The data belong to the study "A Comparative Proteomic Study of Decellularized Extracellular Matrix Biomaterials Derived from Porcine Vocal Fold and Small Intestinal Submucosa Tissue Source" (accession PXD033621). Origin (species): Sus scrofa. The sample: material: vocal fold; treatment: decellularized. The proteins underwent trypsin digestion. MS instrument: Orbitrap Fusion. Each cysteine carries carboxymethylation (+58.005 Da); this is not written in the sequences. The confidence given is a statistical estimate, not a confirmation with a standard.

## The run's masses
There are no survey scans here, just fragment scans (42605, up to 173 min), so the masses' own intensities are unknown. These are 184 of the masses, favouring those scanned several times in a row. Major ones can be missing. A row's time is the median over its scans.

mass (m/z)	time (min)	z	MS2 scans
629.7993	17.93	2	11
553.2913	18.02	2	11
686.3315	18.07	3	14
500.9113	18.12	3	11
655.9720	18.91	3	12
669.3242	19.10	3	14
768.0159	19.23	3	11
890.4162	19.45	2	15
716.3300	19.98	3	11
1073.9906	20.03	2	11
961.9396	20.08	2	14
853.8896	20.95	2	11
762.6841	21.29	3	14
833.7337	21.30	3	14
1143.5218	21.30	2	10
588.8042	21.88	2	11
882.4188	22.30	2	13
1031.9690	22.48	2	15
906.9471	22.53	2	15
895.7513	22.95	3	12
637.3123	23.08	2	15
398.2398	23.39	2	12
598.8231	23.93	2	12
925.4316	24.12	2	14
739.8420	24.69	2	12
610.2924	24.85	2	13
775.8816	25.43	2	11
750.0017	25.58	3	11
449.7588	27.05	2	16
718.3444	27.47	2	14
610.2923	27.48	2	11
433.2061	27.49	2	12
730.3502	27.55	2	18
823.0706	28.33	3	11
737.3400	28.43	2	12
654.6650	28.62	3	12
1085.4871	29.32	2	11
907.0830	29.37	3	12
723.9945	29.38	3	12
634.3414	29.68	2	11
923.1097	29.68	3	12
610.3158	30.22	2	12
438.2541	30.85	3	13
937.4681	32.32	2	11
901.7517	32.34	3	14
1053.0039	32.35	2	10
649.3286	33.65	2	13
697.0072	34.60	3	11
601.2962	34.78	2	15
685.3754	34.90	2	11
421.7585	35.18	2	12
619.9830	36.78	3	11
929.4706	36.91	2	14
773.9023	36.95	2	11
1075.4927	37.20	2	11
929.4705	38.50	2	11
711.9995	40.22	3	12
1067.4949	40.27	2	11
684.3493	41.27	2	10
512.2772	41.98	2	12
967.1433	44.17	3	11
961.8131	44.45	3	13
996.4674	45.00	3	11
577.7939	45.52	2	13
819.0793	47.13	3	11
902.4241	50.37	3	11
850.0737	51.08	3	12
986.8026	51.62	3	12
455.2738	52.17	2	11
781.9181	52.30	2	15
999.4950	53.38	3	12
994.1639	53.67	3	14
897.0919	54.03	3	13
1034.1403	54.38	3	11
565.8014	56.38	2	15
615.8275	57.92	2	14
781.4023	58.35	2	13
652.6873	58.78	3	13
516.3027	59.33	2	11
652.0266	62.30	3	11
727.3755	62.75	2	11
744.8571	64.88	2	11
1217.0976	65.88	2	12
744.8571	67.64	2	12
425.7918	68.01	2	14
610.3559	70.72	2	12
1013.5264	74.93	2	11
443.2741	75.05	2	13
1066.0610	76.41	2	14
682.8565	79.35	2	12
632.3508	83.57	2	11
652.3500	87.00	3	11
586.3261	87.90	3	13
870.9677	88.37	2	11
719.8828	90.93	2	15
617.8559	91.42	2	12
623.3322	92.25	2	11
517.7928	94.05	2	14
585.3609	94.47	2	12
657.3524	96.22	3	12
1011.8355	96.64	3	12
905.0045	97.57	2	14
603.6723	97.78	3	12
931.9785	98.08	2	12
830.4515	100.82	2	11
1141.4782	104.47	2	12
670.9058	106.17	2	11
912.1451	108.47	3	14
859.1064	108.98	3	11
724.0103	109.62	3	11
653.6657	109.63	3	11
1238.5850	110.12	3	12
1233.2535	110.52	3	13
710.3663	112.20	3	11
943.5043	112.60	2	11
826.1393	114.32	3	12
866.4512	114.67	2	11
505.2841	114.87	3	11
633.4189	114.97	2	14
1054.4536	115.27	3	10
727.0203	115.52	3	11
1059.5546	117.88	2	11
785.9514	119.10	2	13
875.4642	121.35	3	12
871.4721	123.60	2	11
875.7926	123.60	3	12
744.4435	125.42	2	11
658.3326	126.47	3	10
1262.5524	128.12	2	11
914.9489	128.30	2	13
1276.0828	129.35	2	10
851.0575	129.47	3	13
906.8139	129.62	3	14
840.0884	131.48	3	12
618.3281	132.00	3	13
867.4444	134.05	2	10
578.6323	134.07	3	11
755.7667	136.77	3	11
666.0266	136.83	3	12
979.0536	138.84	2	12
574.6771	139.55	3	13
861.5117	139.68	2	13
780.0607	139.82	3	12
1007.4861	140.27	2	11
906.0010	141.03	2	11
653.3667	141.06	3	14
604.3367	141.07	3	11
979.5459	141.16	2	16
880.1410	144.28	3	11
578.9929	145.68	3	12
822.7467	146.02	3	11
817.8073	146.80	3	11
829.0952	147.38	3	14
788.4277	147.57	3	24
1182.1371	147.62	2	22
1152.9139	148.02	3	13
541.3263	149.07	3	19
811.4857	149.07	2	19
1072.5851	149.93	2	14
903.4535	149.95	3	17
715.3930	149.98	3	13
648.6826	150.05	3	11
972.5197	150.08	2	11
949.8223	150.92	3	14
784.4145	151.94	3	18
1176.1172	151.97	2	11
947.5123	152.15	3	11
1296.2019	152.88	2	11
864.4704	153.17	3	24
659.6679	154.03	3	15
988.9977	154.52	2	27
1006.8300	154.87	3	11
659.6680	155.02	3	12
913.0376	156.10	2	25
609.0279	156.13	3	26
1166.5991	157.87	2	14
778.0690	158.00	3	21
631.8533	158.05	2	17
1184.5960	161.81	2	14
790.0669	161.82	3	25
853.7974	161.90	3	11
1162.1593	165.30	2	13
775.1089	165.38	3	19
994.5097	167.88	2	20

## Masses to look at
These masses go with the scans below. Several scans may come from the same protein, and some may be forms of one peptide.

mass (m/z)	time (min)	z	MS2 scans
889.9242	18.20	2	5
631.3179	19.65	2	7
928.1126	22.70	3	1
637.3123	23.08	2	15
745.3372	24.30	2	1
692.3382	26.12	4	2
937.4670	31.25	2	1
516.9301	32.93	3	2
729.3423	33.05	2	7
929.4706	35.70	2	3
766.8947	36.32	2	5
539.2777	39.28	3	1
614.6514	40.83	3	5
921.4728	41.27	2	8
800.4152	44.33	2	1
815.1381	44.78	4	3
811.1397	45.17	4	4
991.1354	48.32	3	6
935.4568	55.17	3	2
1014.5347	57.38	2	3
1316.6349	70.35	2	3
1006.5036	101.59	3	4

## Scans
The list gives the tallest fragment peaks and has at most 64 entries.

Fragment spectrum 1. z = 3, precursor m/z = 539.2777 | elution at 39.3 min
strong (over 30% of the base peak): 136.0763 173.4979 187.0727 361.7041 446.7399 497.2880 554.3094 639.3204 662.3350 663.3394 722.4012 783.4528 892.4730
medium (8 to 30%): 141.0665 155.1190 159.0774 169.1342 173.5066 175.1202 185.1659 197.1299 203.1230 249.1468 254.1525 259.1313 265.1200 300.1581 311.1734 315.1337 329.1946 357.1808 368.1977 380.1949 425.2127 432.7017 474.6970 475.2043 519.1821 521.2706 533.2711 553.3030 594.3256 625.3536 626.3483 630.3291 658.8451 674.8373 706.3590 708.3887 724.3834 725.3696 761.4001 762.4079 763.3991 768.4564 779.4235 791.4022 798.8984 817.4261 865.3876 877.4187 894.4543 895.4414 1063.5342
Fragment annotation:
y1+ +R 175.1202
y3+ +GP 329.1946
y5+ +PA 497.2880
y5++ 249.1468
y6+ +G 554.3094
y7+ +A 625.3536
y8+ +P 722.4012
y8++ 361.7041
y9+ +G 779.4235
y10+ +P(+15.99) 892.4730
y10++ 446.7399
y12+ +GN 1063.5342
y14++ +PV 630.3291
y15++ +G 658.8451
b2+ +GE 187.0727
b3+ +L 300.1581
b4+ +G 357.1808
b6+ +PV 553.3030
b8-H2O+ 706.3590
b10-NH3+ 877.4187
a2+ 159.0774
int(PV-CO) 169.1342
int(PV) 197.1299
int(GPV) 254.1525
int(GPVG) 311.1734
int(PVGN) 368.1977
Interpretation: GELGPVGNP(+15.99)GPAGPAGPR, 0.90
Protein: Collagen type I alpha 2 chain (COL1A2, A0A8W4FM91)

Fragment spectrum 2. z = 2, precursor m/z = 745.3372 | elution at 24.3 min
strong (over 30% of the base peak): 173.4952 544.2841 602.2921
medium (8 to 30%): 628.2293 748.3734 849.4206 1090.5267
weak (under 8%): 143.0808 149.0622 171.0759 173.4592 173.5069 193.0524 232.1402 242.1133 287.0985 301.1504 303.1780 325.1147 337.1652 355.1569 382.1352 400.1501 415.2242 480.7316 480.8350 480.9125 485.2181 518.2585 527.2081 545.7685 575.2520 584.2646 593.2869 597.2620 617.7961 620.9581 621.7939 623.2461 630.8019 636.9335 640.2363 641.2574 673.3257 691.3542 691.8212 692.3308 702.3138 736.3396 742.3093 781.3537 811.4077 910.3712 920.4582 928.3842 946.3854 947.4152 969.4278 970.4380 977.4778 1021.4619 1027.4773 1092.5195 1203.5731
Fragment annotation:
y2+ +GR 232.1402
y3+ +A 303.1780
y6+ +P(+15.99)GA 544.2841
y7+ +F 691.3542
y8+ +G 748.3734
y9+ +T 849.4206
y10+ +A 920.4582
y11+ +G 977.4778
y12+ +P(+15.99) 1090.5267
y12++ 545.7685
y13+ +P(+15.99) 1203.5731
y13++ 602.2921
y14++ +G 630.8019
b4+ 287.0985
b5+ +P(+15.99) 400.1501
b8+ +P(+15.99)GA 641.2574
b11+ +TGF 946.3854
y11-NH3++ 480.7316
y13-H2O++ 593.2869
y14-H2O++ 621.7939
b5-H2O+ 382.1352
b8-H2O+ 623.2461
b11-H2O+ 928.3842
parent-H2O++ 736.3396
int(AA) 143.0808
int(GP(+15.99)) 171.0759
int(P(+15.99)GA) 242.1133
Interpretation: GDGGP(+15.99)P(+15.99)GATGFP(+15.99)GAAGR, 0.75
Protein: Collagen type I alpha 2 chain (COL1A2, A0A8W4FM91), if the peptide is right

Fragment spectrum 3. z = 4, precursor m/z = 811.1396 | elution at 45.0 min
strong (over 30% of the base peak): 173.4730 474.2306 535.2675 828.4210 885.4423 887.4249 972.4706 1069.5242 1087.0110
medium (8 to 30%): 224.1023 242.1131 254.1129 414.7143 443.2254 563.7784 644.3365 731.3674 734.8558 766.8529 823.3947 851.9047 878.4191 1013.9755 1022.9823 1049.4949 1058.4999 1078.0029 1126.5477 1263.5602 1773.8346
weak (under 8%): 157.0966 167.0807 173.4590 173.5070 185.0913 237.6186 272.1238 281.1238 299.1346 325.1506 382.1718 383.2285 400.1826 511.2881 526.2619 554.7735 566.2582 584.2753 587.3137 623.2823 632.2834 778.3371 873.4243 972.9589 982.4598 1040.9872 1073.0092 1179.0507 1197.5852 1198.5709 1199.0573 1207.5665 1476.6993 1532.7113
Fragment annotation:
y4+ 474.2306
y4++ 237.6186
y5+ +L 587.3137
y6+ +G 644.3365
y7+ +S 731.3674
y8+ +P 828.4210
y8++ 414.7143
y9+ +G 885.4423
y9++ 443.2254
y10+ +S 972.4706
y11+ +P 1069.5242
y11++ 535.2675
y12+ +G 1126.5477
y12++ 563.7784
y13+ +A 1197.5852
y16++ +P(+15.99)GT 734.8558
b3+ +GPS 242.1131
b4+ +G 299.1346
b7+ +PP(+15.99)G 566.2582
b9+ +PD 778.3371
b14+ 1263.5602
b14++ 632.2834
b17++ +P(+15.99)GV 766.8529
b18++ +L 823.3947
b19++ +G 851.9047
b20+ +A 1773.8346
b20++ 887.4249
b23++ +P(+15.99)GT 1022.9823
b24++ +A 1058.4999
b25++ +G 1087.0110
b27++ +PS 1179.0507
b28++ +G 1207.5665
y11-H2O++ 526.2619
y12-H2O++ 554.7735
b3-H2O+ 224.1023
b4-H2O+ 281.1238
b14-H2O++ 623.2823
b20-H2O++ 878.4191
b23-H2O++ 1013.9755
b24-H2O++ 1049.4949
b25-H2O++ 1078.0029
b28-NH3++ 1199.0573
int(GV) 157.0966
int(PS-H2O) 167.0807
int(PS) 185.0913
int(P(+15.99)GT-H2O) 254.1129
int(P(+15.99)GT) 272.1238
int(GPP(+15.99)G) 325.1506
int(P(+15.99)GVL) 383.2285
int(P(+15.99)GTAG) 400.1826
int(P(+15.99)GVLGA) 511.2881
Interpretation: GPSGPP(+15.99)GPDGNKGEP(+15.99)GVLGAP(+15.99)GTAGPSGPSGLP(+15.99)GER, 0.65
Protein: Collagen type I alpha 2 chain (COL1A2, A0A8W4FM91), if the peptide is right

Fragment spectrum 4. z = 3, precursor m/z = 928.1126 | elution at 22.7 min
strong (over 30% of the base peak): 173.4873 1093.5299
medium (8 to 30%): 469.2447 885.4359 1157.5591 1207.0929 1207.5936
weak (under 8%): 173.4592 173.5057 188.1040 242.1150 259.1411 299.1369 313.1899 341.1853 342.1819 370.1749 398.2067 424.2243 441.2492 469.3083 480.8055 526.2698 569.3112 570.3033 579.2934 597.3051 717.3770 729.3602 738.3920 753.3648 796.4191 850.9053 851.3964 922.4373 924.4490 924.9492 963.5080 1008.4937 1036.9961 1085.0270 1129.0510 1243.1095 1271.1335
Fragment annotation:
y6+ 570.3033
y8+ +PA 738.3920
y11+ +PAG 963.5080
y16++ 717.3770
y21++ 924.4490
y23++ +PA 1008.4937
y24++ +G 1036.9961
y25++ +P(+15.99) 1093.5299
y26++ +A 1129.0510
y27++ +G 1157.5591
y28++ +V 1207.0929
y30++ +GA 1271.1335
y31+++ +P(+15.99) 885.4359
b3+ +GAP(+15.99) 242.1150
b4+ +G 299.1369
b5+ +A 370.1749
b6+ +V 469.2447
b7+ +G 526.2698
b8+ +A 597.3051
b18++ 753.3648
y25-NH3++ 1085.0270
b8-H2O+ 579.2934
a5+ 342.1819
a6+ 441.2492
a8+ 569.3112
parent-NH3+++ 922.4373
int(P(+15.99)GAV) 341.1853
int(P(+15.99)GAVG) 398.2067
y21++ M+1 924.9492
y28++ M+1 1207.5936
Interpretation: GAP(+15.99)GAVGAP(+15.99)GPAGANGDRGEAGPAGPAGP(+15.99)AGPR, 0.20 or GAP(+15.99)GAVGAP(+15.99)GPAGANGDRGEAGPAGPAGPAGP(+15.99)R, 0.20
These differ only in where the modification sits.
Protein: Collagen type I alpha 2 chain (COL1A2, A0A8W4FM91), if the peptide is right

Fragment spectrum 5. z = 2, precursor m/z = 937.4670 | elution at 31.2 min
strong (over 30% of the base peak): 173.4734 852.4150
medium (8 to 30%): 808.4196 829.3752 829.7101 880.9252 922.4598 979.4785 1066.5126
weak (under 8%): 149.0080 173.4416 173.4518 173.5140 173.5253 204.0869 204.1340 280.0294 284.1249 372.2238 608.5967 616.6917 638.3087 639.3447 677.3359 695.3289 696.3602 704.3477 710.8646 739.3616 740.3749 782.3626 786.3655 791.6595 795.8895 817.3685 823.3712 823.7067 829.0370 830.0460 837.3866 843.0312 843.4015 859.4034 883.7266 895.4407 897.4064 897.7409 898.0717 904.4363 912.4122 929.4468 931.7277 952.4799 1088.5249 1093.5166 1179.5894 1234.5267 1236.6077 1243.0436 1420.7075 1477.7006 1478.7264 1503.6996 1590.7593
Fragment annotation:
y2+ +GK 204.1340
y4+ +PA 372.2238
y7+ +PP(+15.99)G 639.3447
y8+ +G 696.3602
y10+ +P(+15.99)P(+15.99) 922.4598
y11+ +G 979.4785
y12+ +S 1066.5126
y13+ +I 1179.5894
y14+ +G 1236.6077
y16+ +PS 1420.7075
y16++ 710.8646
y17+ +G 1477.7006
y17++ 739.3616
y18+ +P(+15.99) 1590.7593
y18++ 795.8895
y19++ +P(+15.99) 852.4150
y20++ +G 880.9252
b7+ 638.3087
b8+ +G 695.3289
b9+ +I 808.4196
b10+ +S 895.4407
b11+ +G 952.4799
y19-H2O++ 843.4015
b8-H2O+ 677.3359
int(GP(+15.99)P(+15.99)) 284.1249
Interpretation: IGP(+15.99)P(+15.99)GPSGISGP(+15.99)P(+15.99)GPP(+15.99)GPAGK, 0.70
Protein: Collagen type I alpha 2 chain (COL1A2, A0A8W4FM91), if the peptide is right

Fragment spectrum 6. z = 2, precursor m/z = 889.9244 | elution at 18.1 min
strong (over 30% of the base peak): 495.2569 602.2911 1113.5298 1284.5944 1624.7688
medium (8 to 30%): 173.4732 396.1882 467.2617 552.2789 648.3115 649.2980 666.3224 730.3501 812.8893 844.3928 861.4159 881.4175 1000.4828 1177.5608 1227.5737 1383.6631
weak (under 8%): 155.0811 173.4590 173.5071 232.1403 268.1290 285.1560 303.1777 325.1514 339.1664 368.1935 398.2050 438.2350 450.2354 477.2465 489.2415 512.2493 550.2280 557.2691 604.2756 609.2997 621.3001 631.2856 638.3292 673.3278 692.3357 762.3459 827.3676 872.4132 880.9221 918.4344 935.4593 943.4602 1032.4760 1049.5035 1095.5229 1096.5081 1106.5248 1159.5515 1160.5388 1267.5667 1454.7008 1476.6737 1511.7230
Fragment annotation:
y2+ +GR 232.1403
y3+ +A 303.1777
y5+ +GE 489.2415
y6+ +P(+15.99) 602.2911
y7+ +A 673.3278
y8+ +G 730.3501
y9+ +N 844.3928
y10+ +V 943.4602
y11+ +G 1000.4828
y12+ +P(+15.99) 1113.5298
y12++ 557.2691
y13+ +N 1227.5737
y14+ +G 1284.5944
y15+ +V 1383.6631
y15++ 692.3357
y16+ +A 1454.7008
y17+ +G 1511.7230
y18+ +P(+15.99) 1624.7688
y18++ 812.8893
y19++ +P 861.4159
b2+ +GP 155.0811
b3+ +P(+15.99) 268.1290
b4+ +G 325.1514
b5+ +A 396.1882
b6+ +V 495.2569
b7+ +G 552.2789
b8+ +N 666.3224
b11+ +P(+15.99)GV 935.4593
b12+ +N 1049.5035
b13+ +G 1106.5248
b14+ +A 1177.5608
b17+ +P(+15.99)GE 1476.6737
y9-NH3+ 827.3676
y12-H2O+ 1095.5229
y12-NH3+ 1096.5081
y14-NH3+ 1267.5667
b6-H2O+ 477.2465
b8-H2O+ 648.3115
b8-NH3+ 649.2980
b9-NH3+ 762.3459
b11-NH3+ 918.4344
b12-NH3+ 1032.4760
b14-H2O+ 1159.5515
b14-NH3+ 1160.5388
a5+ 368.1935
a6+ 467.2617
a8+ 638.3292
parent-H2O++ 880.9221
parent-NH3++ 881.4175
int(GAVG) 285.1560
int(PP(+15.99)GA) 339.1664
int(P(+15.99)GAVG) 398.2050
int(PP(+15.99)GAV) 438.2350
int(P(+15.99)GAVGN) 512.2493
Interpretation: GPP(+15.99)GAVGNP(+15.99)GVNGAP(+15.99)GEAGR, 0.90
Protein: Collagen type I alpha 2 chain (COL1A2, A0A8W4FM91)

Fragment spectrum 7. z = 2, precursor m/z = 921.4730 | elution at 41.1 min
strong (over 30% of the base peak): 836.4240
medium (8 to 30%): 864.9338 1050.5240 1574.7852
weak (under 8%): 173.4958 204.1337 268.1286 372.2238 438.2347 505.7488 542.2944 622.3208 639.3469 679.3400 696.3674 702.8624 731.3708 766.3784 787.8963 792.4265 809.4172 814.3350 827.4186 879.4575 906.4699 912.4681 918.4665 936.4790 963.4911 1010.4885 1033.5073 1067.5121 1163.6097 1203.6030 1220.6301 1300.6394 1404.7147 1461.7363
Fragment annotation:
y2+ +GK 204.1337
y4+ +PA 372.2238
y6+ +P(+15.99)G 542.2944
y7+ +P 639.3469
y8+ +G 696.3674
y9+ +P(+15.99) 809.4172
y10+ +P 906.4699
y11+ +G 963.4911
y12+ +S 1050.5240
y13+ +I 1163.6097
y14+ +G 1220.6301
y16+ +PS 1404.7147
y16++ 702.8624
y17+ +G 1461.7363
y17++ 731.3708
y18+ +P(+15.99) 1574.7852
y18++ 787.8963
y19++ +P 836.4240
y20++ +G 864.9338
b5+ 438.2347
b7+ +PS 622.3208
b8+ +G 679.3400
b9+ +I 792.4265
b10+ +S 879.4575
b11+ +G 936.4790
b14+ +PP(+15.99)G 1203.6030
y19-H2O++ 827.4186
b11-H2O+ 918.4665
parent-H2O++ 912.4681
int(GPP(+15.99)) 268.1286
Interpretation: IGPP(+15.99)GPSGISGPP(+15.99)GPP(+15.99)GPAGK, 0.75
Protein: Collagen type I alpha 2 chain (COL1A2, A0A8W4FM91), if the peptide is right

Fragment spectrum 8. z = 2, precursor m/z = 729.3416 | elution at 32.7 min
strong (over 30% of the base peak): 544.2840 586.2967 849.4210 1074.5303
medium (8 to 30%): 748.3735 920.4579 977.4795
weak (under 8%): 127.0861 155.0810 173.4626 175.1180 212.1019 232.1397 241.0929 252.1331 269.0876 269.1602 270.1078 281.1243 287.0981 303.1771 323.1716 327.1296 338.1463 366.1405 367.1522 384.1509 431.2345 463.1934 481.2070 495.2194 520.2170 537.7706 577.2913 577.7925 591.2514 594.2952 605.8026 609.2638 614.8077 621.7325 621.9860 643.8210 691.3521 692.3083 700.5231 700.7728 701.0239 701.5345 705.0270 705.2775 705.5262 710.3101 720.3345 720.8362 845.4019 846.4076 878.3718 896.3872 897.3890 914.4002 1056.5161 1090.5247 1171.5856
Fragment annotation:
y1+ +R 175.1180
y2+ +G 232.1397
y3+ +A 303.1771
y5+ +GA 431.2345
y6+ +P(+15.99) 544.2840
y7+ +F 691.3521
y8+ +G 748.3735
y9+ +T 849.4210
y10+ +A 920.4579
y11+ +G 977.4795
y12+ +P 1074.5303
y12++ 537.7706
y13+ +P 1171.5856
y13++ 586.2967
y14++ +G 614.8077
b4+ 287.0981
b5+ +P 384.1509
b6+ +P 481.2070
b8+ +GA 609.2638
b9+ +T 710.3101
b11+ +GF 914.4002
y12-H2O+ 1056.5161
y13-H2O++ 577.2913
y14-H2O++ 605.8026
b4-H2O+ 269.0876
b5-H2O+ 366.1405
b6-H2O+ 463.1934
b7-H2O+ 520.2170
b8-H2O+ 591.2514
b11-H2O+ 896.3872
parent-H2O++ 720.3345
int(GP-CO) 127.0861
int(GP) 155.0810
int(GGP) 212.1019
int(GPP) 252.1331
int(PPGA) 323.1716
int(DGGP) 327.1296
y13-H2O++ M+1 577.7925
parent-H2O++ M+1 720.8362
b11-H2O+ M+1 897.3890
Interpretation: GDGGPPGATGFP(+15.99)GAAGR, 0.90
Protein: Collagen type I alpha 2 chain (COL1A2, A0A8W4FM91)

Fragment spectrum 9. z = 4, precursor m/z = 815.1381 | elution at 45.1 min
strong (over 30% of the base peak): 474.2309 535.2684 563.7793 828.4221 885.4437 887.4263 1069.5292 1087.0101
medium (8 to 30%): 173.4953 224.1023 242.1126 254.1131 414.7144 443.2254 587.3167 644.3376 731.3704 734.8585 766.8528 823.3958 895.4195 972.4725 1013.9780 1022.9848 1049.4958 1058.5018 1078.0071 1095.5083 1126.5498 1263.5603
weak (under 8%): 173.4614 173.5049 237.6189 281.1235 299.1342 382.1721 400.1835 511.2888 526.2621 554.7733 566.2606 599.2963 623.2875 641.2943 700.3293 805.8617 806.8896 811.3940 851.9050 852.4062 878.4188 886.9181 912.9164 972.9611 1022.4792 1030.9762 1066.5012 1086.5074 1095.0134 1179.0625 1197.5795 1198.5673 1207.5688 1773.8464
Fragment annotation:
y4+ 474.2309
y4++ 237.6189
y5+ +L 587.3167
y6+ +G 644.3376
y7+ +S 731.3704
y8+ +P 828.4221
y8++ 414.7144
y9+ +G 885.4437
y9++ 443.2254
y10+ +S 972.4725
y11+ +P 1069.5292
y11++ 535.2684
y12+ +G 1126.5498
y12++ 563.7793
y13+ +A 1197.5795
y13++ 599.2963
y16++ +P(+15.99)GT 734.8585
b3+ +GPS 242.1126
b4+ +G 299.1342
b7+ +PP(+15.99)G 566.2606
b20++ 895.4195
b23++ +P(+15.99)GT 1030.9762
b24++ +A 1066.5012
b25++ +G 1095.0134
y8-NH3+ 811.3940
y11-H2O++ 526.2621
y12-H2O++ 554.7733
b3-H2O+ 224.1023
b4-H2O+ 281.1235
b20-NH3++ 886.9181
b25-NH3++ 1086.5074
int(P(+15.99)GTAG) 400.1835
int(P(+15.99)GVLGA) 511.2888
b25++ M+1 1095.5083
Interpretation: GPSGPP(+15.99)GP(+15.99)DGNKGEP(+15.99)GVLGAP(+15.99)GTAGPSGPSGLP(+15.99)GER, 0.55 or GPSGP(+15.99)P(+15.99)GPDGNKGEP(+15.99)GVLGAP(+15.99)GTAGPSGPSGLP(+15.99)GER, 0.10
These differ only in where the modification sits.
Protein: Collagen type I alpha 2 chain (COL1A2, A0A8W4FM91), if the peptide is right

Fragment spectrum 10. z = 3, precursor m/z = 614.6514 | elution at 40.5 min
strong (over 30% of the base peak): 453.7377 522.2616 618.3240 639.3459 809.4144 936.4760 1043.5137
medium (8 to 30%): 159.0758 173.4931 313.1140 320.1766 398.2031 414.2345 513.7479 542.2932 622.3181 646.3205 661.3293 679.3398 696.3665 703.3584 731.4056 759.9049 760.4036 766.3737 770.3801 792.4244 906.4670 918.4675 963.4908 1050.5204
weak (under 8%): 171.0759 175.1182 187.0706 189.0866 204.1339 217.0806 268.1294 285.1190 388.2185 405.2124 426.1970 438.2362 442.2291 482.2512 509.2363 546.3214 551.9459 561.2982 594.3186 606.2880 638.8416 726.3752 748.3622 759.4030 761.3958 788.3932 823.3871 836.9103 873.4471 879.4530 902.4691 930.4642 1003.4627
Fragment annotation:
y2+ +GK 204.1339
y4+ +P(+15.99)A 388.2185
y6+ +PG 542.2932
y7+ +P 639.3459
y7++ 320.1766
y8+ +G 696.3665
y9+ +P(+15.99) 809.4144
y9++ 405.2124
y10+ +P 906.4670
y10++ 453.7377
y11+ +G 963.4908
y11++ 482.2512
y12+ +S 1050.5204
b5+ 438.2362
b7+ +PS 622.3181
b8+ +G 679.3398
b9+ +I 792.4244
b10+ +S 879.4530
b11+ +G 936.4760
b8-H2O+ 661.3293
b11-H2O+ 918.4675
int(P(+15.99)G) 171.0759
int(GPP(+15.99)) 268.1294
int(PSGIS) 442.2291
int(PP(+15.99)GPSG) 509.2363
Interpretation: IGPP(+15.99)GPSGISGPP(+15.99)GPPGP(+15.99)AGK, 0.40 or IGPP(+15.99)GPSGISGPP(+15.99)GPP(+15.99)GPAGK, 0.25
These differ only in where the modification sits.
Protein: Collagen type I alpha 2 chain (COL1A2, A0A8W4FM91), if the peptide is right

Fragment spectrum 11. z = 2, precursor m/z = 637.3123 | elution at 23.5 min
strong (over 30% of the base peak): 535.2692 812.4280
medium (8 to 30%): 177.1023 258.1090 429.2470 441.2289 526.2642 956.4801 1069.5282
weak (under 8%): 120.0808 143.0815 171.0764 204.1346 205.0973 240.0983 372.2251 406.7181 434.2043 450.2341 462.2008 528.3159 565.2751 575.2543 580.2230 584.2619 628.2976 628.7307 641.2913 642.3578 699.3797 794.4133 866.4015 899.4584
Fragment annotation:
y2+ +GK 204.1346
y4+ +PA 372.2251
y5+ +G 429.2470
y6+ +V 528.3159
y7+ +N 642.3578
y8+ +G 699.3797
y9+ +P(+15.99) 812.4280
y9++ 406.7181
y10+ +S 899.4584
y10++ 450.2341
y11+ +G 956.4801
y12+ +P(+15.99) 1069.5282
y12++ 535.2692
b2+ +GF 205.0973
b5+ +P(+15.99)GS 462.2008
y10-H2O++ 441.2289
y12-H2O++ 526.2642
a2+ 177.1023
a5+ 434.2043
int(P(+15.99)G-CO) 143.0815
int(P(+15.99)G) 171.0764
int(P(+15.99)GS-H2O) 240.0983
int(P(+15.99)GS) 258.1090
imm F 120.0808
Interpretation: GFP(+15.99)GSP(+15.99)GNVGPAGK, 0.90
Protein: Collagen type I alpha 2 chain (COL1A2, A0A8W4FM91)

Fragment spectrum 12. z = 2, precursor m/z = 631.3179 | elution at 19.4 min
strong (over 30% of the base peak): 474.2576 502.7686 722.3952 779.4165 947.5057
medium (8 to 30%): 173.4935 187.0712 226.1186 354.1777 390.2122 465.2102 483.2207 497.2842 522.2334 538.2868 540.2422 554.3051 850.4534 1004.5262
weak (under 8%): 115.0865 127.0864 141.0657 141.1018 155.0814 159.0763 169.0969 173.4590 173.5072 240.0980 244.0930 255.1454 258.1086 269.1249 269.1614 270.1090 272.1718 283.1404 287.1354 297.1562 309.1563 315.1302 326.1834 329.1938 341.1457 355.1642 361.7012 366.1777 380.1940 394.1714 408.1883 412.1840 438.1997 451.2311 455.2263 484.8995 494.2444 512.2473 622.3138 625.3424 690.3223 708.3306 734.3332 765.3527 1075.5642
Fragment annotation:
y2+ +PR 272.1718
y3+ +G 329.1938
y5+ +PA 497.2842
y6+ +G 554.3051
y7+ +A 625.3424
y8+ +P 722.3952
y8++ 361.7012
y9+ +G 779.4165
y9++ 390.2122
y10+ +A 850.4534
y11+ +P 947.5057
y11++ 474.2576
y12+ +G 1004.5262
y12++ 502.7686
y13+ +A 1075.5642
y13++ 538.2868
b2+ +GE 187.0712
b3+ +A 258.1086
b4+ +G 315.1302
b5+ +P 412.1840
b6+ +A 483.2207
b7+ +G 540.2422
b9+ +PA 708.3306
b10+ +G 765.3527
y2-NH3+ 255.1454
b3-H2O+ 240.0980
b5-H2O+ 394.1714
b6-H2O+ 465.2102
b7-H2O+ 522.2334
b9-H2O+ 690.3223
a2+ 159.0763
a4+ 287.1354
a6+ 455.2263
a7+ 512.2473
parent-H2O++ 622.3138
int(GP-CO) 127.0864
int(PA-CO) 141.1018
int(GP) 155.0814
int(PA) 169.0969
int(AGP) 226.1186
int(GPAG) 283.1404
int(AGPA) 297.1562
int(EAGP) 355.1642
int(PAGPAG) 451.2311
Interpretation: GEAGPAGPAGPAGPR, 0.99
Protein: Collagen type I alpha 2 chain (COL1A2, A0A8W4FM91)

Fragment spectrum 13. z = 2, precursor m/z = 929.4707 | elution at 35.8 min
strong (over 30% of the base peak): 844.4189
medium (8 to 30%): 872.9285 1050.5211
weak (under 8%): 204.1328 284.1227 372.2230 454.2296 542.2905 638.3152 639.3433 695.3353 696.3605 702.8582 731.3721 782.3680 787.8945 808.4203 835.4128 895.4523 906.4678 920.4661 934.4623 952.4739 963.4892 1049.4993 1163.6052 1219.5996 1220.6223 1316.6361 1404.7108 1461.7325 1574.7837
Fragment annotation:
y2+ +GK 204.1328
y4+ +PA 372.2230
y6+ +P(+15.99)G 542.2905
y7+ +P 639.3433
y8+ +G 696.3605
y10+ +PP(+15.99) 906.4678
y11+ +G 963.4892
y12+ +S 1050.5211
y13+ +I 1163.6052
y14+ +G 1220.6223
y16+ +PS 1404.7108
y16++ 702.8582
y17+ +G 1461.7325
y17++ 731.3721
y18+ +P(+15.99) 1574.7837
y18++ 787.8945
y19++ +P(+15.99) 844.4189
y20++ +G 872.9285
b5+ 454.2296
b7+ +PS 638.3152
b8+ +G 695.3353
b9+ +I 808.4203
b10+ +S 895.4523
b11+ +G 952.4739
b14+ +PP(+15.99)G 1219.5996
b15+ +P 1316.6361
y19-H2O++ 835.4128
b11-H2O+ 934.4623
parent-H2O++ 920.4661
int(GP(+15.99)P(+15.99)) 284.1227
Interpretation: IGP(+15.99)P(+15.99)GPSGISGPP(+15.99)GPP(+15.99)GPAGK, 0.70
Protein: Collagen type I alpha 2 chain (COL1A2, A0A8W4FM91), if the peptide is right

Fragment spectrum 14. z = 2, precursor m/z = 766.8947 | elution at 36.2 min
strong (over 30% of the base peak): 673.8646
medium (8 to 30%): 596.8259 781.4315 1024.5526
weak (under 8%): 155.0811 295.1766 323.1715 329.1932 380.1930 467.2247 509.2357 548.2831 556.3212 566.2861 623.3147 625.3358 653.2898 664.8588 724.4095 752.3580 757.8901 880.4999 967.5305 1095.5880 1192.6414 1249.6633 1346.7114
Fragment annotation:
y3+ +GPR 329.1932
y6+ +GAV 556.3212
y8+ +PA 724.4095
y9+ +G 781.4315
y10+ +V 880.4999
y11+ +S 967.5305
y12+ +G 1024.5526
y13+ +A 1095.5880
y14+ +P 1192.6414
y14++ 596.8259
y15+ +G 1249.6633
y15++ 625.3358
y16+ +P 1346.7114
y16++ 673.8646
b6+ 509.2357
b8+ +GS 653.2898
b9+ +V 752.3580
y16-H2O++ 664.8588
parent-H2O++ 757.8901
int(PG) 155.0811
int(PGPA) 323.1715
int(PGPAG) 380.1930
int(PGPAGS) 467.2247
Interpretation: GEPGPAGSVGPAGAVGPR, 0.99
Protein: Collagen type I alpha 2 chain (COL1A2, A0A8W4FM91)

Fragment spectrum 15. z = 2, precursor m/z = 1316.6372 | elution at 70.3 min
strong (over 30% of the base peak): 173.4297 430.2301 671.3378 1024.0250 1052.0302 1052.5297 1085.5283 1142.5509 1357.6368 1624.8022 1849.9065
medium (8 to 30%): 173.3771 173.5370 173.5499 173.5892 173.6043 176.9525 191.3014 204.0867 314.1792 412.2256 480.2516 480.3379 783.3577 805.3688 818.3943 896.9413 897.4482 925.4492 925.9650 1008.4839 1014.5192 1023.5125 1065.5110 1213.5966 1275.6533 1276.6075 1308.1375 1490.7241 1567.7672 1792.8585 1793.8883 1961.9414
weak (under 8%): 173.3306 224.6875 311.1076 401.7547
Fragment annotation:
y4+ 430.2301
y7+ +P(+15.99)GA 671.3378
y8+ +F 818.3943
y11+ +PP(+15.99)G 1085.5283
y12+ +G 1142.5509
y13+ +A 1213.5966
y15+ +GS 1357.6368
y17+ +PI 1567.7672
y18+ +G 1624.8022
y20+ +PA 1792.8585
y20++ 896.9413
y21+ +G 1849.9065
y21++ 925.4492
y23++ +PV 1023.5125
y24++ +G 1052.0302
b9+ 783.3577
b12+ +GPA 1008.4839
b13+ +G 1065.5110
b15+ +PI 1275.6533
b18+ +GSA 1490.7241
b23+ 1961.9414
y23-H2O++ 1014.5192
parent-NH3++ 1308.1375
y20++ M+1 897.4482
y24++ M+1 1052.5297
Interpretation: GNDGSVGPVGPAGPIGSAGPP(+15.99)GFP(+15.99)GAP(+15.99)GP(+15.99)K, 0.35
Protein: Collagen type I alpha 2 chain (COL1A2, A0A8W4FM91), if the peptide is right

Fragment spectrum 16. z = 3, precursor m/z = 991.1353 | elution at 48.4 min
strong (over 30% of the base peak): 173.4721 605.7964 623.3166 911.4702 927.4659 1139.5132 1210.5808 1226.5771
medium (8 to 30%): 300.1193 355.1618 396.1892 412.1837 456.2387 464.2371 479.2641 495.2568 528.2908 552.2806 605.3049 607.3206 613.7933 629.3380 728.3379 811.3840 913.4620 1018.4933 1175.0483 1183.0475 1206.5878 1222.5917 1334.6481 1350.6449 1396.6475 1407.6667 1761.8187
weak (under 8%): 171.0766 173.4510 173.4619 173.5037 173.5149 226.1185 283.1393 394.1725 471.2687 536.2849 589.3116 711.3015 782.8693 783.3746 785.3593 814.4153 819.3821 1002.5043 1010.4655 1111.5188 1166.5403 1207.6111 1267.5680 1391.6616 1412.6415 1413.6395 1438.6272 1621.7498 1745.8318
Fragment annotation:
y5+ 471.2687
y6+ +G 528.2908
y7+ +T 629.3380
y9+ +GQ 814.4153
y10+ +P(+15.99) 927.4659
y10++ 464.2371
y13+ +PGE 1210.5808
y13++ 605.7964
y15+ +GE 1396.6475
y17++ +PA 782.8693
y18+ +G 1621.7498
y18++ 811.3840
y25++ 1175.0483
b5+ 396.1892
b6+ +V 495.2568
b7+ +G 552.2806
b8+ +A 623.3166
b12+ 1018.4933
b14+ +GF 1222.5917
b15+ +Q 1350.6449
b16+ +G 1407.6667
b20+ 1761.8187
y25-NH3++ 1166.5403
b8-H2O+ 605.3049
int(P(+15.99)G) 171.0766
int(PQ) 226.1185
int(GPQ) 283.1393
int(GEP(+15.99)) 300.1193
int(PAGE) 355.1618
y17++ M+1 783.3746
Interpretation: GPP(+15.99)GAVGAP(+15.99)GPQGFQGPAGEPGEP(+15.99)GQTGPAGAR, 0.25 or GPP(+15.99)GAVGAP(+15.99)GPQGFQGPAGEP(+15.99)GEPGQTGPAGAR, 0.25 or GP(+15.99)PGAVGAP(+15.99)GPQGFQGPAGEPGEP(+15.99)GQTGPAGAR, 0.10 or GP(+15.99)PGAVGAP(+15.99)GPQGFQGPAGEP(+15.99)GEPGQTGPAGAR, 0.10
These differ only in where the modification sits.
Protein: Collagen type I alpha 2 chain (COL1A2, A0A8W4FM91), if the peptide is right

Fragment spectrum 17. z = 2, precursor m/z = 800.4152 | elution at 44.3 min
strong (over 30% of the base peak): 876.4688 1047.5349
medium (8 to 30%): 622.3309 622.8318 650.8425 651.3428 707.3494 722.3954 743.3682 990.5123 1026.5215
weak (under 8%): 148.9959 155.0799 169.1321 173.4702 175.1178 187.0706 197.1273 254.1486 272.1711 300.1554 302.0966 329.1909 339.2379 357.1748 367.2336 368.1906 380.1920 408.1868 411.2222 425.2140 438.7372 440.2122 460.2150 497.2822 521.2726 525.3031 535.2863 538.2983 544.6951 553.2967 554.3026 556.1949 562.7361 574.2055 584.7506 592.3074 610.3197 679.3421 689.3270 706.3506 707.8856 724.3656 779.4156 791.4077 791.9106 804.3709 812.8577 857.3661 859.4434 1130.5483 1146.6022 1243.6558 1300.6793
Relative to scan 1, the neutral mass is about 16.00 Da lighter. The peaks in common include scan 1's b4+, b6+, y1+, y3+, y5+, y6+, y8+ and y9+. Moved by the same mass, divided by the ion's charge: scan 1's y10+ to 876.4688, y10++ to 438.7372, y12+ to 1047.5349, y14++ to 622.3309, y15++ to 650.8425.
Fragment annotation:
y1+ +R 175.1178
y2+ +P 272.1711
y3+ +G 329.1909
y5+ +PA 497.2822
y6+ +G 554.3026
y8+ +PA 722.3954
y9+ +G 779.4156
y10+ +P 876.4688
y10++ 438.7372
y11+ +N 990.5123
y12+ +G 1047.5349
y13+ +V 1146.6022
y14+ +P 1243.6558
y14++ 622.3309
y15+ +G 1300.6793
y15++ 650.8425
b2+ +GE 187.0706
b3+ +L 300.1554
b4+ +G 357.1748
b6+ +PV 553.2967
b7+ +G 610.3197
b8+ +N 724.3656
y10-NH3+ 859.4434
b6-H2O+ 535.2863
b7-H2O+ 592.3074
b8-H2O+ 706.3506
a6+ 525.3031
parent-H2O++ 791.4077
parent-NH3++ 791.9106
int(GP) 155.0799
int(PV-CO) 169.1321
int(PV) 197.1273
int(GPV) 254.1486
int(LGPV) 367.2336
int(PVGN) 368.1906
int(PGPAG) 380.1920
y14++ M+1 622.8318
y15++ M+1 651.3428
Interpretation: GELGPVGNPGPAGPAGPR, 0.99
Protein: Collagen type I alpha 2 chain (COL1A2, A0A8W4FM91)

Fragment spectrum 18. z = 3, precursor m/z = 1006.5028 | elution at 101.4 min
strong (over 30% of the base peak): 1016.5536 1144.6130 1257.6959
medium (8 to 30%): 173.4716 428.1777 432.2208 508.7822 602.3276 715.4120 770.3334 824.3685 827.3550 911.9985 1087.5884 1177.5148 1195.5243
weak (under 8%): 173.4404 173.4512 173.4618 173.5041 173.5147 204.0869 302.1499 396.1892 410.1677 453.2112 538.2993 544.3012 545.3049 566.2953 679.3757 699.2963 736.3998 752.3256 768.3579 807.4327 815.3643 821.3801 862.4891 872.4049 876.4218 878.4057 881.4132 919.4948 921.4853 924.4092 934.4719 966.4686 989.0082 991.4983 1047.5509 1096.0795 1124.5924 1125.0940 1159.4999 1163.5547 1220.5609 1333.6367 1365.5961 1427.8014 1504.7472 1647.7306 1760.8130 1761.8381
Fragment annotation:
y4+ 432.2208
y5+ +L 545.3049
y6+ +G 602.3276
y7+ +L 715.4120
y9+ +GF 919.4948
y10+ +P 1016.5536
y10++ 508.7822
y11+ +A 1087.5884
y11++ 544.3012
y12+ +G 1144.6130
y13+ +L 1257.6959
y15+ +GI 1427.8014
y19++ 911.9985
y22++ +P(+15.99)GT 1047.5509
y23++ +P 1096.0795
y24++ +G 1124.5924
b5+ 428.1777
b8+ +P(+15.99)GT 699.2963
b9+ +A 770.3334
b10+ +G 827.3550
b11+ +P 924.4092
b14+ +P(+15.99)GT 1195.5243
b16+ +P(+15.99)G 1365.5961
b19+ +PQG 1647.7306
b20+ +I 1760.8130
y3-NH3+ 302.1499
b5-H2O+ 410.1677
b9-H2O+ 752.3256
b14-H2O+ 1177.5148
int(P(+15.99)GPQ) 396.1892
int(P(+15.99)GPQG) 453.2112
int(P(+15.99)GPQGI) 566.2953
y24++ M+1 1125.0940
Interpretation: GPSGEP(+15.99)GTAGPP(+15.99)GTP(+15.99)GPQGILGAPGFLGLP(+15.99)GSR, 0.75
Protein: Collagen type I alpha 2 chain (COL1A2, A0A8W4FM91), if the peptide is right

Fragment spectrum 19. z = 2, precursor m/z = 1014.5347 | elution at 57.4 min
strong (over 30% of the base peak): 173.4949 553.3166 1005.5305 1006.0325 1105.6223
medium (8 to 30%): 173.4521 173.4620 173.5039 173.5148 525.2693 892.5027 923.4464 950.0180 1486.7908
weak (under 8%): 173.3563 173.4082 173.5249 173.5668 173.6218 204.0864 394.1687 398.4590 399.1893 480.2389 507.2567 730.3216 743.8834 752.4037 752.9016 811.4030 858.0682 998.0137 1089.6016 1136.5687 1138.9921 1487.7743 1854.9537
Fragment annotation:
y10+ 892.5027
y12+ +GR 1105.6223
y12++ 553.3166
y16++ 752.4037
y21++ 950.0180
b6+ 525.2693
b10+ 923.4464
b12+ +GR 1136.5687
y16-NH3+ 1486.7908
y16-NH3++ 743.8834
b5-H2O+ 394.1687
b6-H2O+ 507.2567
parent-H2O++ 1005.5305
parent-NH3++ 1006.0325
int(P(+15.99)GID) 399.1893
y16++ M+1 752.9016
Interpretation: EGPAGLP(+15.99)GIDGRPGPIGPAGAR, 0.35
Protein: Collagen type I alpha 2 chain (COL1A2, A0A8W4FM91), if the peptide is right

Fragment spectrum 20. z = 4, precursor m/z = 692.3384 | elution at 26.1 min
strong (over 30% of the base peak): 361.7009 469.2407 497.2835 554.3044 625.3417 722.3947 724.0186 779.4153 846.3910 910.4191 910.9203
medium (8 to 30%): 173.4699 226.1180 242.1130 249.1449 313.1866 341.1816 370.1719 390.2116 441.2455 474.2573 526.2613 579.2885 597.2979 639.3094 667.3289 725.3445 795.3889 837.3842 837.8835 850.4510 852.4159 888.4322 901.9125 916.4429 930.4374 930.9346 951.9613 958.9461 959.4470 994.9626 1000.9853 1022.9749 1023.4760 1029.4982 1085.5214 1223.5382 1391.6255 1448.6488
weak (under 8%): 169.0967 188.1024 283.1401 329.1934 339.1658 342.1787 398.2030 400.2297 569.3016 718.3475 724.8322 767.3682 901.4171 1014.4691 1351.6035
Against scan 12, the neutral mass is about 1504.70 Da heavier. Shared peaks include scan 12's y6+, y7+, y8+, y8++, y9+, y9++, y10+ and y11++.
Fragment annotation:
y3+ +GPR 329.1934
y4+ +A 400.2297
y5+ +P 497.2835
y5++ 249.1449
y6+ +G 554.3044
y7+ +A 625.3417
y8+ +P 722.3947
y8++ 361.7009
y9+ +G 779.4153
y9++ 390.2116
y10+ +A 850.4510
y11++ +P 474.2573
y18++ 795.3889
y19++ +N 852.4159
y21++ +GA 916.4429
y22++ +A 951.9613
y23+++ +P 667.3289
y25++ +P(+15.99)G 1085.5214
y25+++ 724.0186
b3+ +GAP(+15.99) 242.1130
b5+ +GA 370.1719
b6+ +V 469.2407
b7+ +G 526.2613
b8+ +A 597.2979
b10+ +P(+15.99)G 767.3682
b20++ 846.3910
b22++ +AG 910.4191
b23++ +P 958.9461
b25++ +AG 1022.9749
b8-H2O+ 579.2885
b20-H2O++ 837.3842
b20-NH3++ 837.8835
b22-H2O++ 901.4171
b22-NH3++ 901.9125
b25-NH3++ 1014.4691
a5+ 342.1787
a6+ 441.2455
a8+ 569.3016
int(PA) 169.0967
int(GPA) 226.1180
int(GPAG) 283.1401
int(AP(+15.99)GP) 339.1658
int(P(+15.99)GAV) 341.1816
int(P(+15.99)GAVG) 398.2030
b22++ M+1 910.9203
b23++ M+1 959.4470
b25++ M+1 1023.4760
Interpretation: GAP(+15.99)GAVGAP(+15.99)GPAGANGDRGEAGPAGPAGPAGPR, 0.60
Protein: Collagen type I alpha 2 chain (COL1A2, A0A8W4FM91), if the peptide is right

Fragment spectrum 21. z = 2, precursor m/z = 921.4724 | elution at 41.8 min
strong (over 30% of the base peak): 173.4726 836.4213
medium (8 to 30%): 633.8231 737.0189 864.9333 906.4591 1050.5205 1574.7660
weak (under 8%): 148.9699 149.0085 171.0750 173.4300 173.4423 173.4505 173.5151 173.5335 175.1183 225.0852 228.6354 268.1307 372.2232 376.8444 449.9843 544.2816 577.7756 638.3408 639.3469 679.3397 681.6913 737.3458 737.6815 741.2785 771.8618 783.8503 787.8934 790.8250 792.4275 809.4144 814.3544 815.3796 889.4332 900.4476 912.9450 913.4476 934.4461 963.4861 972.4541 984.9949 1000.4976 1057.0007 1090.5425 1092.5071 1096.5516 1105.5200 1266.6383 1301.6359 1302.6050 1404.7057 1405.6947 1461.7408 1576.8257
Fragment annotation:
y4+ 372.2232
y7+ +PP(+15.99)G 639.3469
y9+ +P(+15.99)G 809.4144
y10+ +P 906.4591
y11+ +G 963.4861
y12+ +S 1050.5205
y16+ 1404.7057
y17+ +G 1461.7408
y18+ +P(+15.99) 1574.7660
y18++ 787.8934
y19++ +P 836.4213
y20++ +G 864.9333
b8+ 679.3397
b9+ +I 792.4275
y10-NH3+ 889.4332
parent-NH3++ 912.9450
int(P(+15.99)G) 171.0750
int(GPP(+15.99)) 268.1307
parent-NH3++ M+1 913.4476
Interpretation: IGPP(+15.99)GPSGISGPP(+15.99)GPP(+15.99)GPAGK, 0.70
Protein: Collagen type I alpha 2 chain (COL1A2, A0A8W4FM91), if the peptide is right

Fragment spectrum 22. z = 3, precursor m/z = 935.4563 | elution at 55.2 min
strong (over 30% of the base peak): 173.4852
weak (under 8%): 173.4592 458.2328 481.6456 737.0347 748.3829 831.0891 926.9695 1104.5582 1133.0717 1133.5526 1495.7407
Fragment annotation:
y4+ 458.2328
y16+ 1495.7407
y16++ 748.3829
y23++ 1104.5582
y24++ +G 1133.0717
Interpretation: GEQGPAGPP(+15.99)GFQGLP(+15.99)GPAGTAGEVGKPGER, 0.30
Protein: Collagen type I alpha 2 chain (COL1A2, A0A8W4FM91), if the peptide is right

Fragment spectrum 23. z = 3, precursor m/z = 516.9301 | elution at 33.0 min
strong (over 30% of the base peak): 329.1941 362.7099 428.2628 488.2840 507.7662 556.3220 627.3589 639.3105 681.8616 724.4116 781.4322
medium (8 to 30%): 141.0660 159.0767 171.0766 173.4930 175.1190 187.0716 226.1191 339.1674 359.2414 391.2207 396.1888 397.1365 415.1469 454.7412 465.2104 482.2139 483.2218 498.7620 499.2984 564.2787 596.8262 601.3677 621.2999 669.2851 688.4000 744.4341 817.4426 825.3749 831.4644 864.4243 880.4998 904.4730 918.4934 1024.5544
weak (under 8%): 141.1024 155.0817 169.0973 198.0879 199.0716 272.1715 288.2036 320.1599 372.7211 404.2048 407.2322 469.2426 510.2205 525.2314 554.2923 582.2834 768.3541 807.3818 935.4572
Relative to scan 14, this peptide measures about 15.99 Da heavier. Recurring here: that scan's y3+, y6+, y8+, y9+, y10+, y12+ and y14++. Moved by the same mass, divided by the ion's charge: scan 14's b6+ to 525.2314, b8+ to 669.2851, b9+ to 768.3541, y16++ to 681.8616.
Fragment annotation:
y1+ +R 175.1190
y2+ +P 272.1715
y3+ +G 329.1941
y4+ +V 428.2628
y5+ +A 499.2984
y6+ +G 556.3220
y7+ +A 627.3589
y8+ +P 724.4116
y8++ 362.7099
y9+ +G 781.4322
y9++ 391.2207
y10+ +V 880.4998
y12+ +GS 1024.5544
y14++ +PA 596.8262
y16++ +P(+15.99)G 681.8616
b2+ +GE 187.0716
b6+ 525.2314
b8+ +GS 669.2851
b9+ +V 768.3541
b10+ +G 825.3749
a2+ 159.0767
int(PA-CO) 141.1024
int(GP) 155.0817
int(PA) 169.0973
int(P(+15.99)G) 171.0766
int(GPA) 226.1191
int(P(+15.99)GPA) 339.1674
int(P(+15.99)GPAG) 396.1888
int(PAGSVG) 469.2426
int(P(+15.99)GPAGS) 483.2218
Interpretation: GEP(+15.99)GPAGSVGPAGAVGPR, 0.70
Protein: Collagen type I alpha 2 chain (COL1A2, A0A8W4FM91), if the peptide is right

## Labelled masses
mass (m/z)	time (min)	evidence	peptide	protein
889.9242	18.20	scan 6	GPP(+15.99)GAVGNP(+15.99)GVNGAP(+15.99)GEAGR	COL1A2
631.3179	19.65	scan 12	GEAGPAGPAGPAGPR	COL1A2
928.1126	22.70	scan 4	GAP(+15.99)GAVGAP(+15.99)GPAGANGDRGEAGPAGPAGP(+15.99)AGPR (only a guess)	COL1A2, if the peptide is right
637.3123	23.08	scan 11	GFP(+15.99)GSP(+15.99)GNVGPAGK	COL1A2
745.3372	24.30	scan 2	GDGGP(+15.99)P(+15.99)GATGFP(+15.99)GAAGR (uncertain)	COL1A2, if the peptide is right
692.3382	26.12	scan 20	GAP(+15.99)GAVGAP(+15.99)GPAGANGDRGEAGPAGPAGPAGPR (uncertain)	COL1A2, if the peptide is right
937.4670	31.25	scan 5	IGP(+15.99)P(+15.99)GPSGISGP(+15.99)P(+15.99)GPP(+15.99)GPAGK (uncertain)	COL1A2, if the peptide is right
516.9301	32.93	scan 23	GEP(+15.99)GPAGSVGPAGAVGPR (uncertain)	COL1A2, if the peptide is right
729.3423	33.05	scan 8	GDGGPPGATGFP(+15.99)GAAGR	COL1A2
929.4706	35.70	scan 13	IGP(+15.99)P(+15.99)GPSGISGPP(+15.99)GPP(+15.99)GPAGK (uncertain)	COL1A2, if the peptide is right
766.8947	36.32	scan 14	GEPGPAGSVGPAGAVGPR	COL1A2
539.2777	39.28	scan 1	GELGPVGNP(+15.99)GPAGPAGPR	COL1A2
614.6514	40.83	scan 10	IGPP(+15.99)GPSGISGPP(+15.99)GPPGP(+15.99)AGK (only a guess)	COL1A2, if the peptide is right
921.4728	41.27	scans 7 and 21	IGPP(+15.99)GPSGISGPP(+15.99)GPP(+15.99)GPAGK (uncertain)	COL1A2, if the peptide is right
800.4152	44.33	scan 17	GELGPVGNPGPAGPAGPR	COL1A2
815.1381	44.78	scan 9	GPSGPP(+15.99)GP(+15.99)DGNKGEP(+15.99)GVLGAP(+15.99)GTAGPSGPSGLP(+15.99)GER (uncertain)	COL1A2, if the peptide is right
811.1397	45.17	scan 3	GPSGPP(+15.99)GPDGNKGEP(+15.99)GVLGAP(+15.99)GTAGPSGPSGLP(+15.99)GER (uncertain)	COL1A2, if the peptide is right
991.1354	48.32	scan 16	GPP(+15.99)GAVGAP(+15.99)GPQGFQGPAGEPGEP(+15.99)GQTGPAGAR (only a guess)	COL1A2, if the peptide is right
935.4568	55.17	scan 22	GEQGPAGPP(+15.99)GFQGLP(+15.99)GPAGTAGEVGKPGER (only a guess)	COL1A2, if the peptide is right
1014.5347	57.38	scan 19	EGPAGLP(+15.99)GIDGRPGPIGPAGAR (only a guess)	COL1A2, if the peptide is right
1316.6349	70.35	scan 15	GNDGSVGPVGPAGPIGSAGPP(+15.99)GFP(+15.99)GAP(+15.99)GP(+15.99)K (only a guess)	COL1A2, if the peptide is right
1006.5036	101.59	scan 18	GPSGEP(+15.99)GTAGPP(+15.99)GTP(+15.99)GPQGILGAPGFLGLP(+15.99)GSR (uncertain)	COL1A2, if the peptide is right

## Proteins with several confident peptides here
- Scans 1, 6, 8, 11, 12, 14 and 17: 6 peptides of Collagen type I alpha 2 chain (COL1A2, A0A8W4FM91). These scans cover residues 267-284, 453-466, 696-710, 780-796, 909-928 and 981-998 of its 1367 residues. Scans 2, 3, 4, 5, 7, 9, 10, 13, 15, 16, 18, 19, 20, 21, 22 and 23 may belong here too.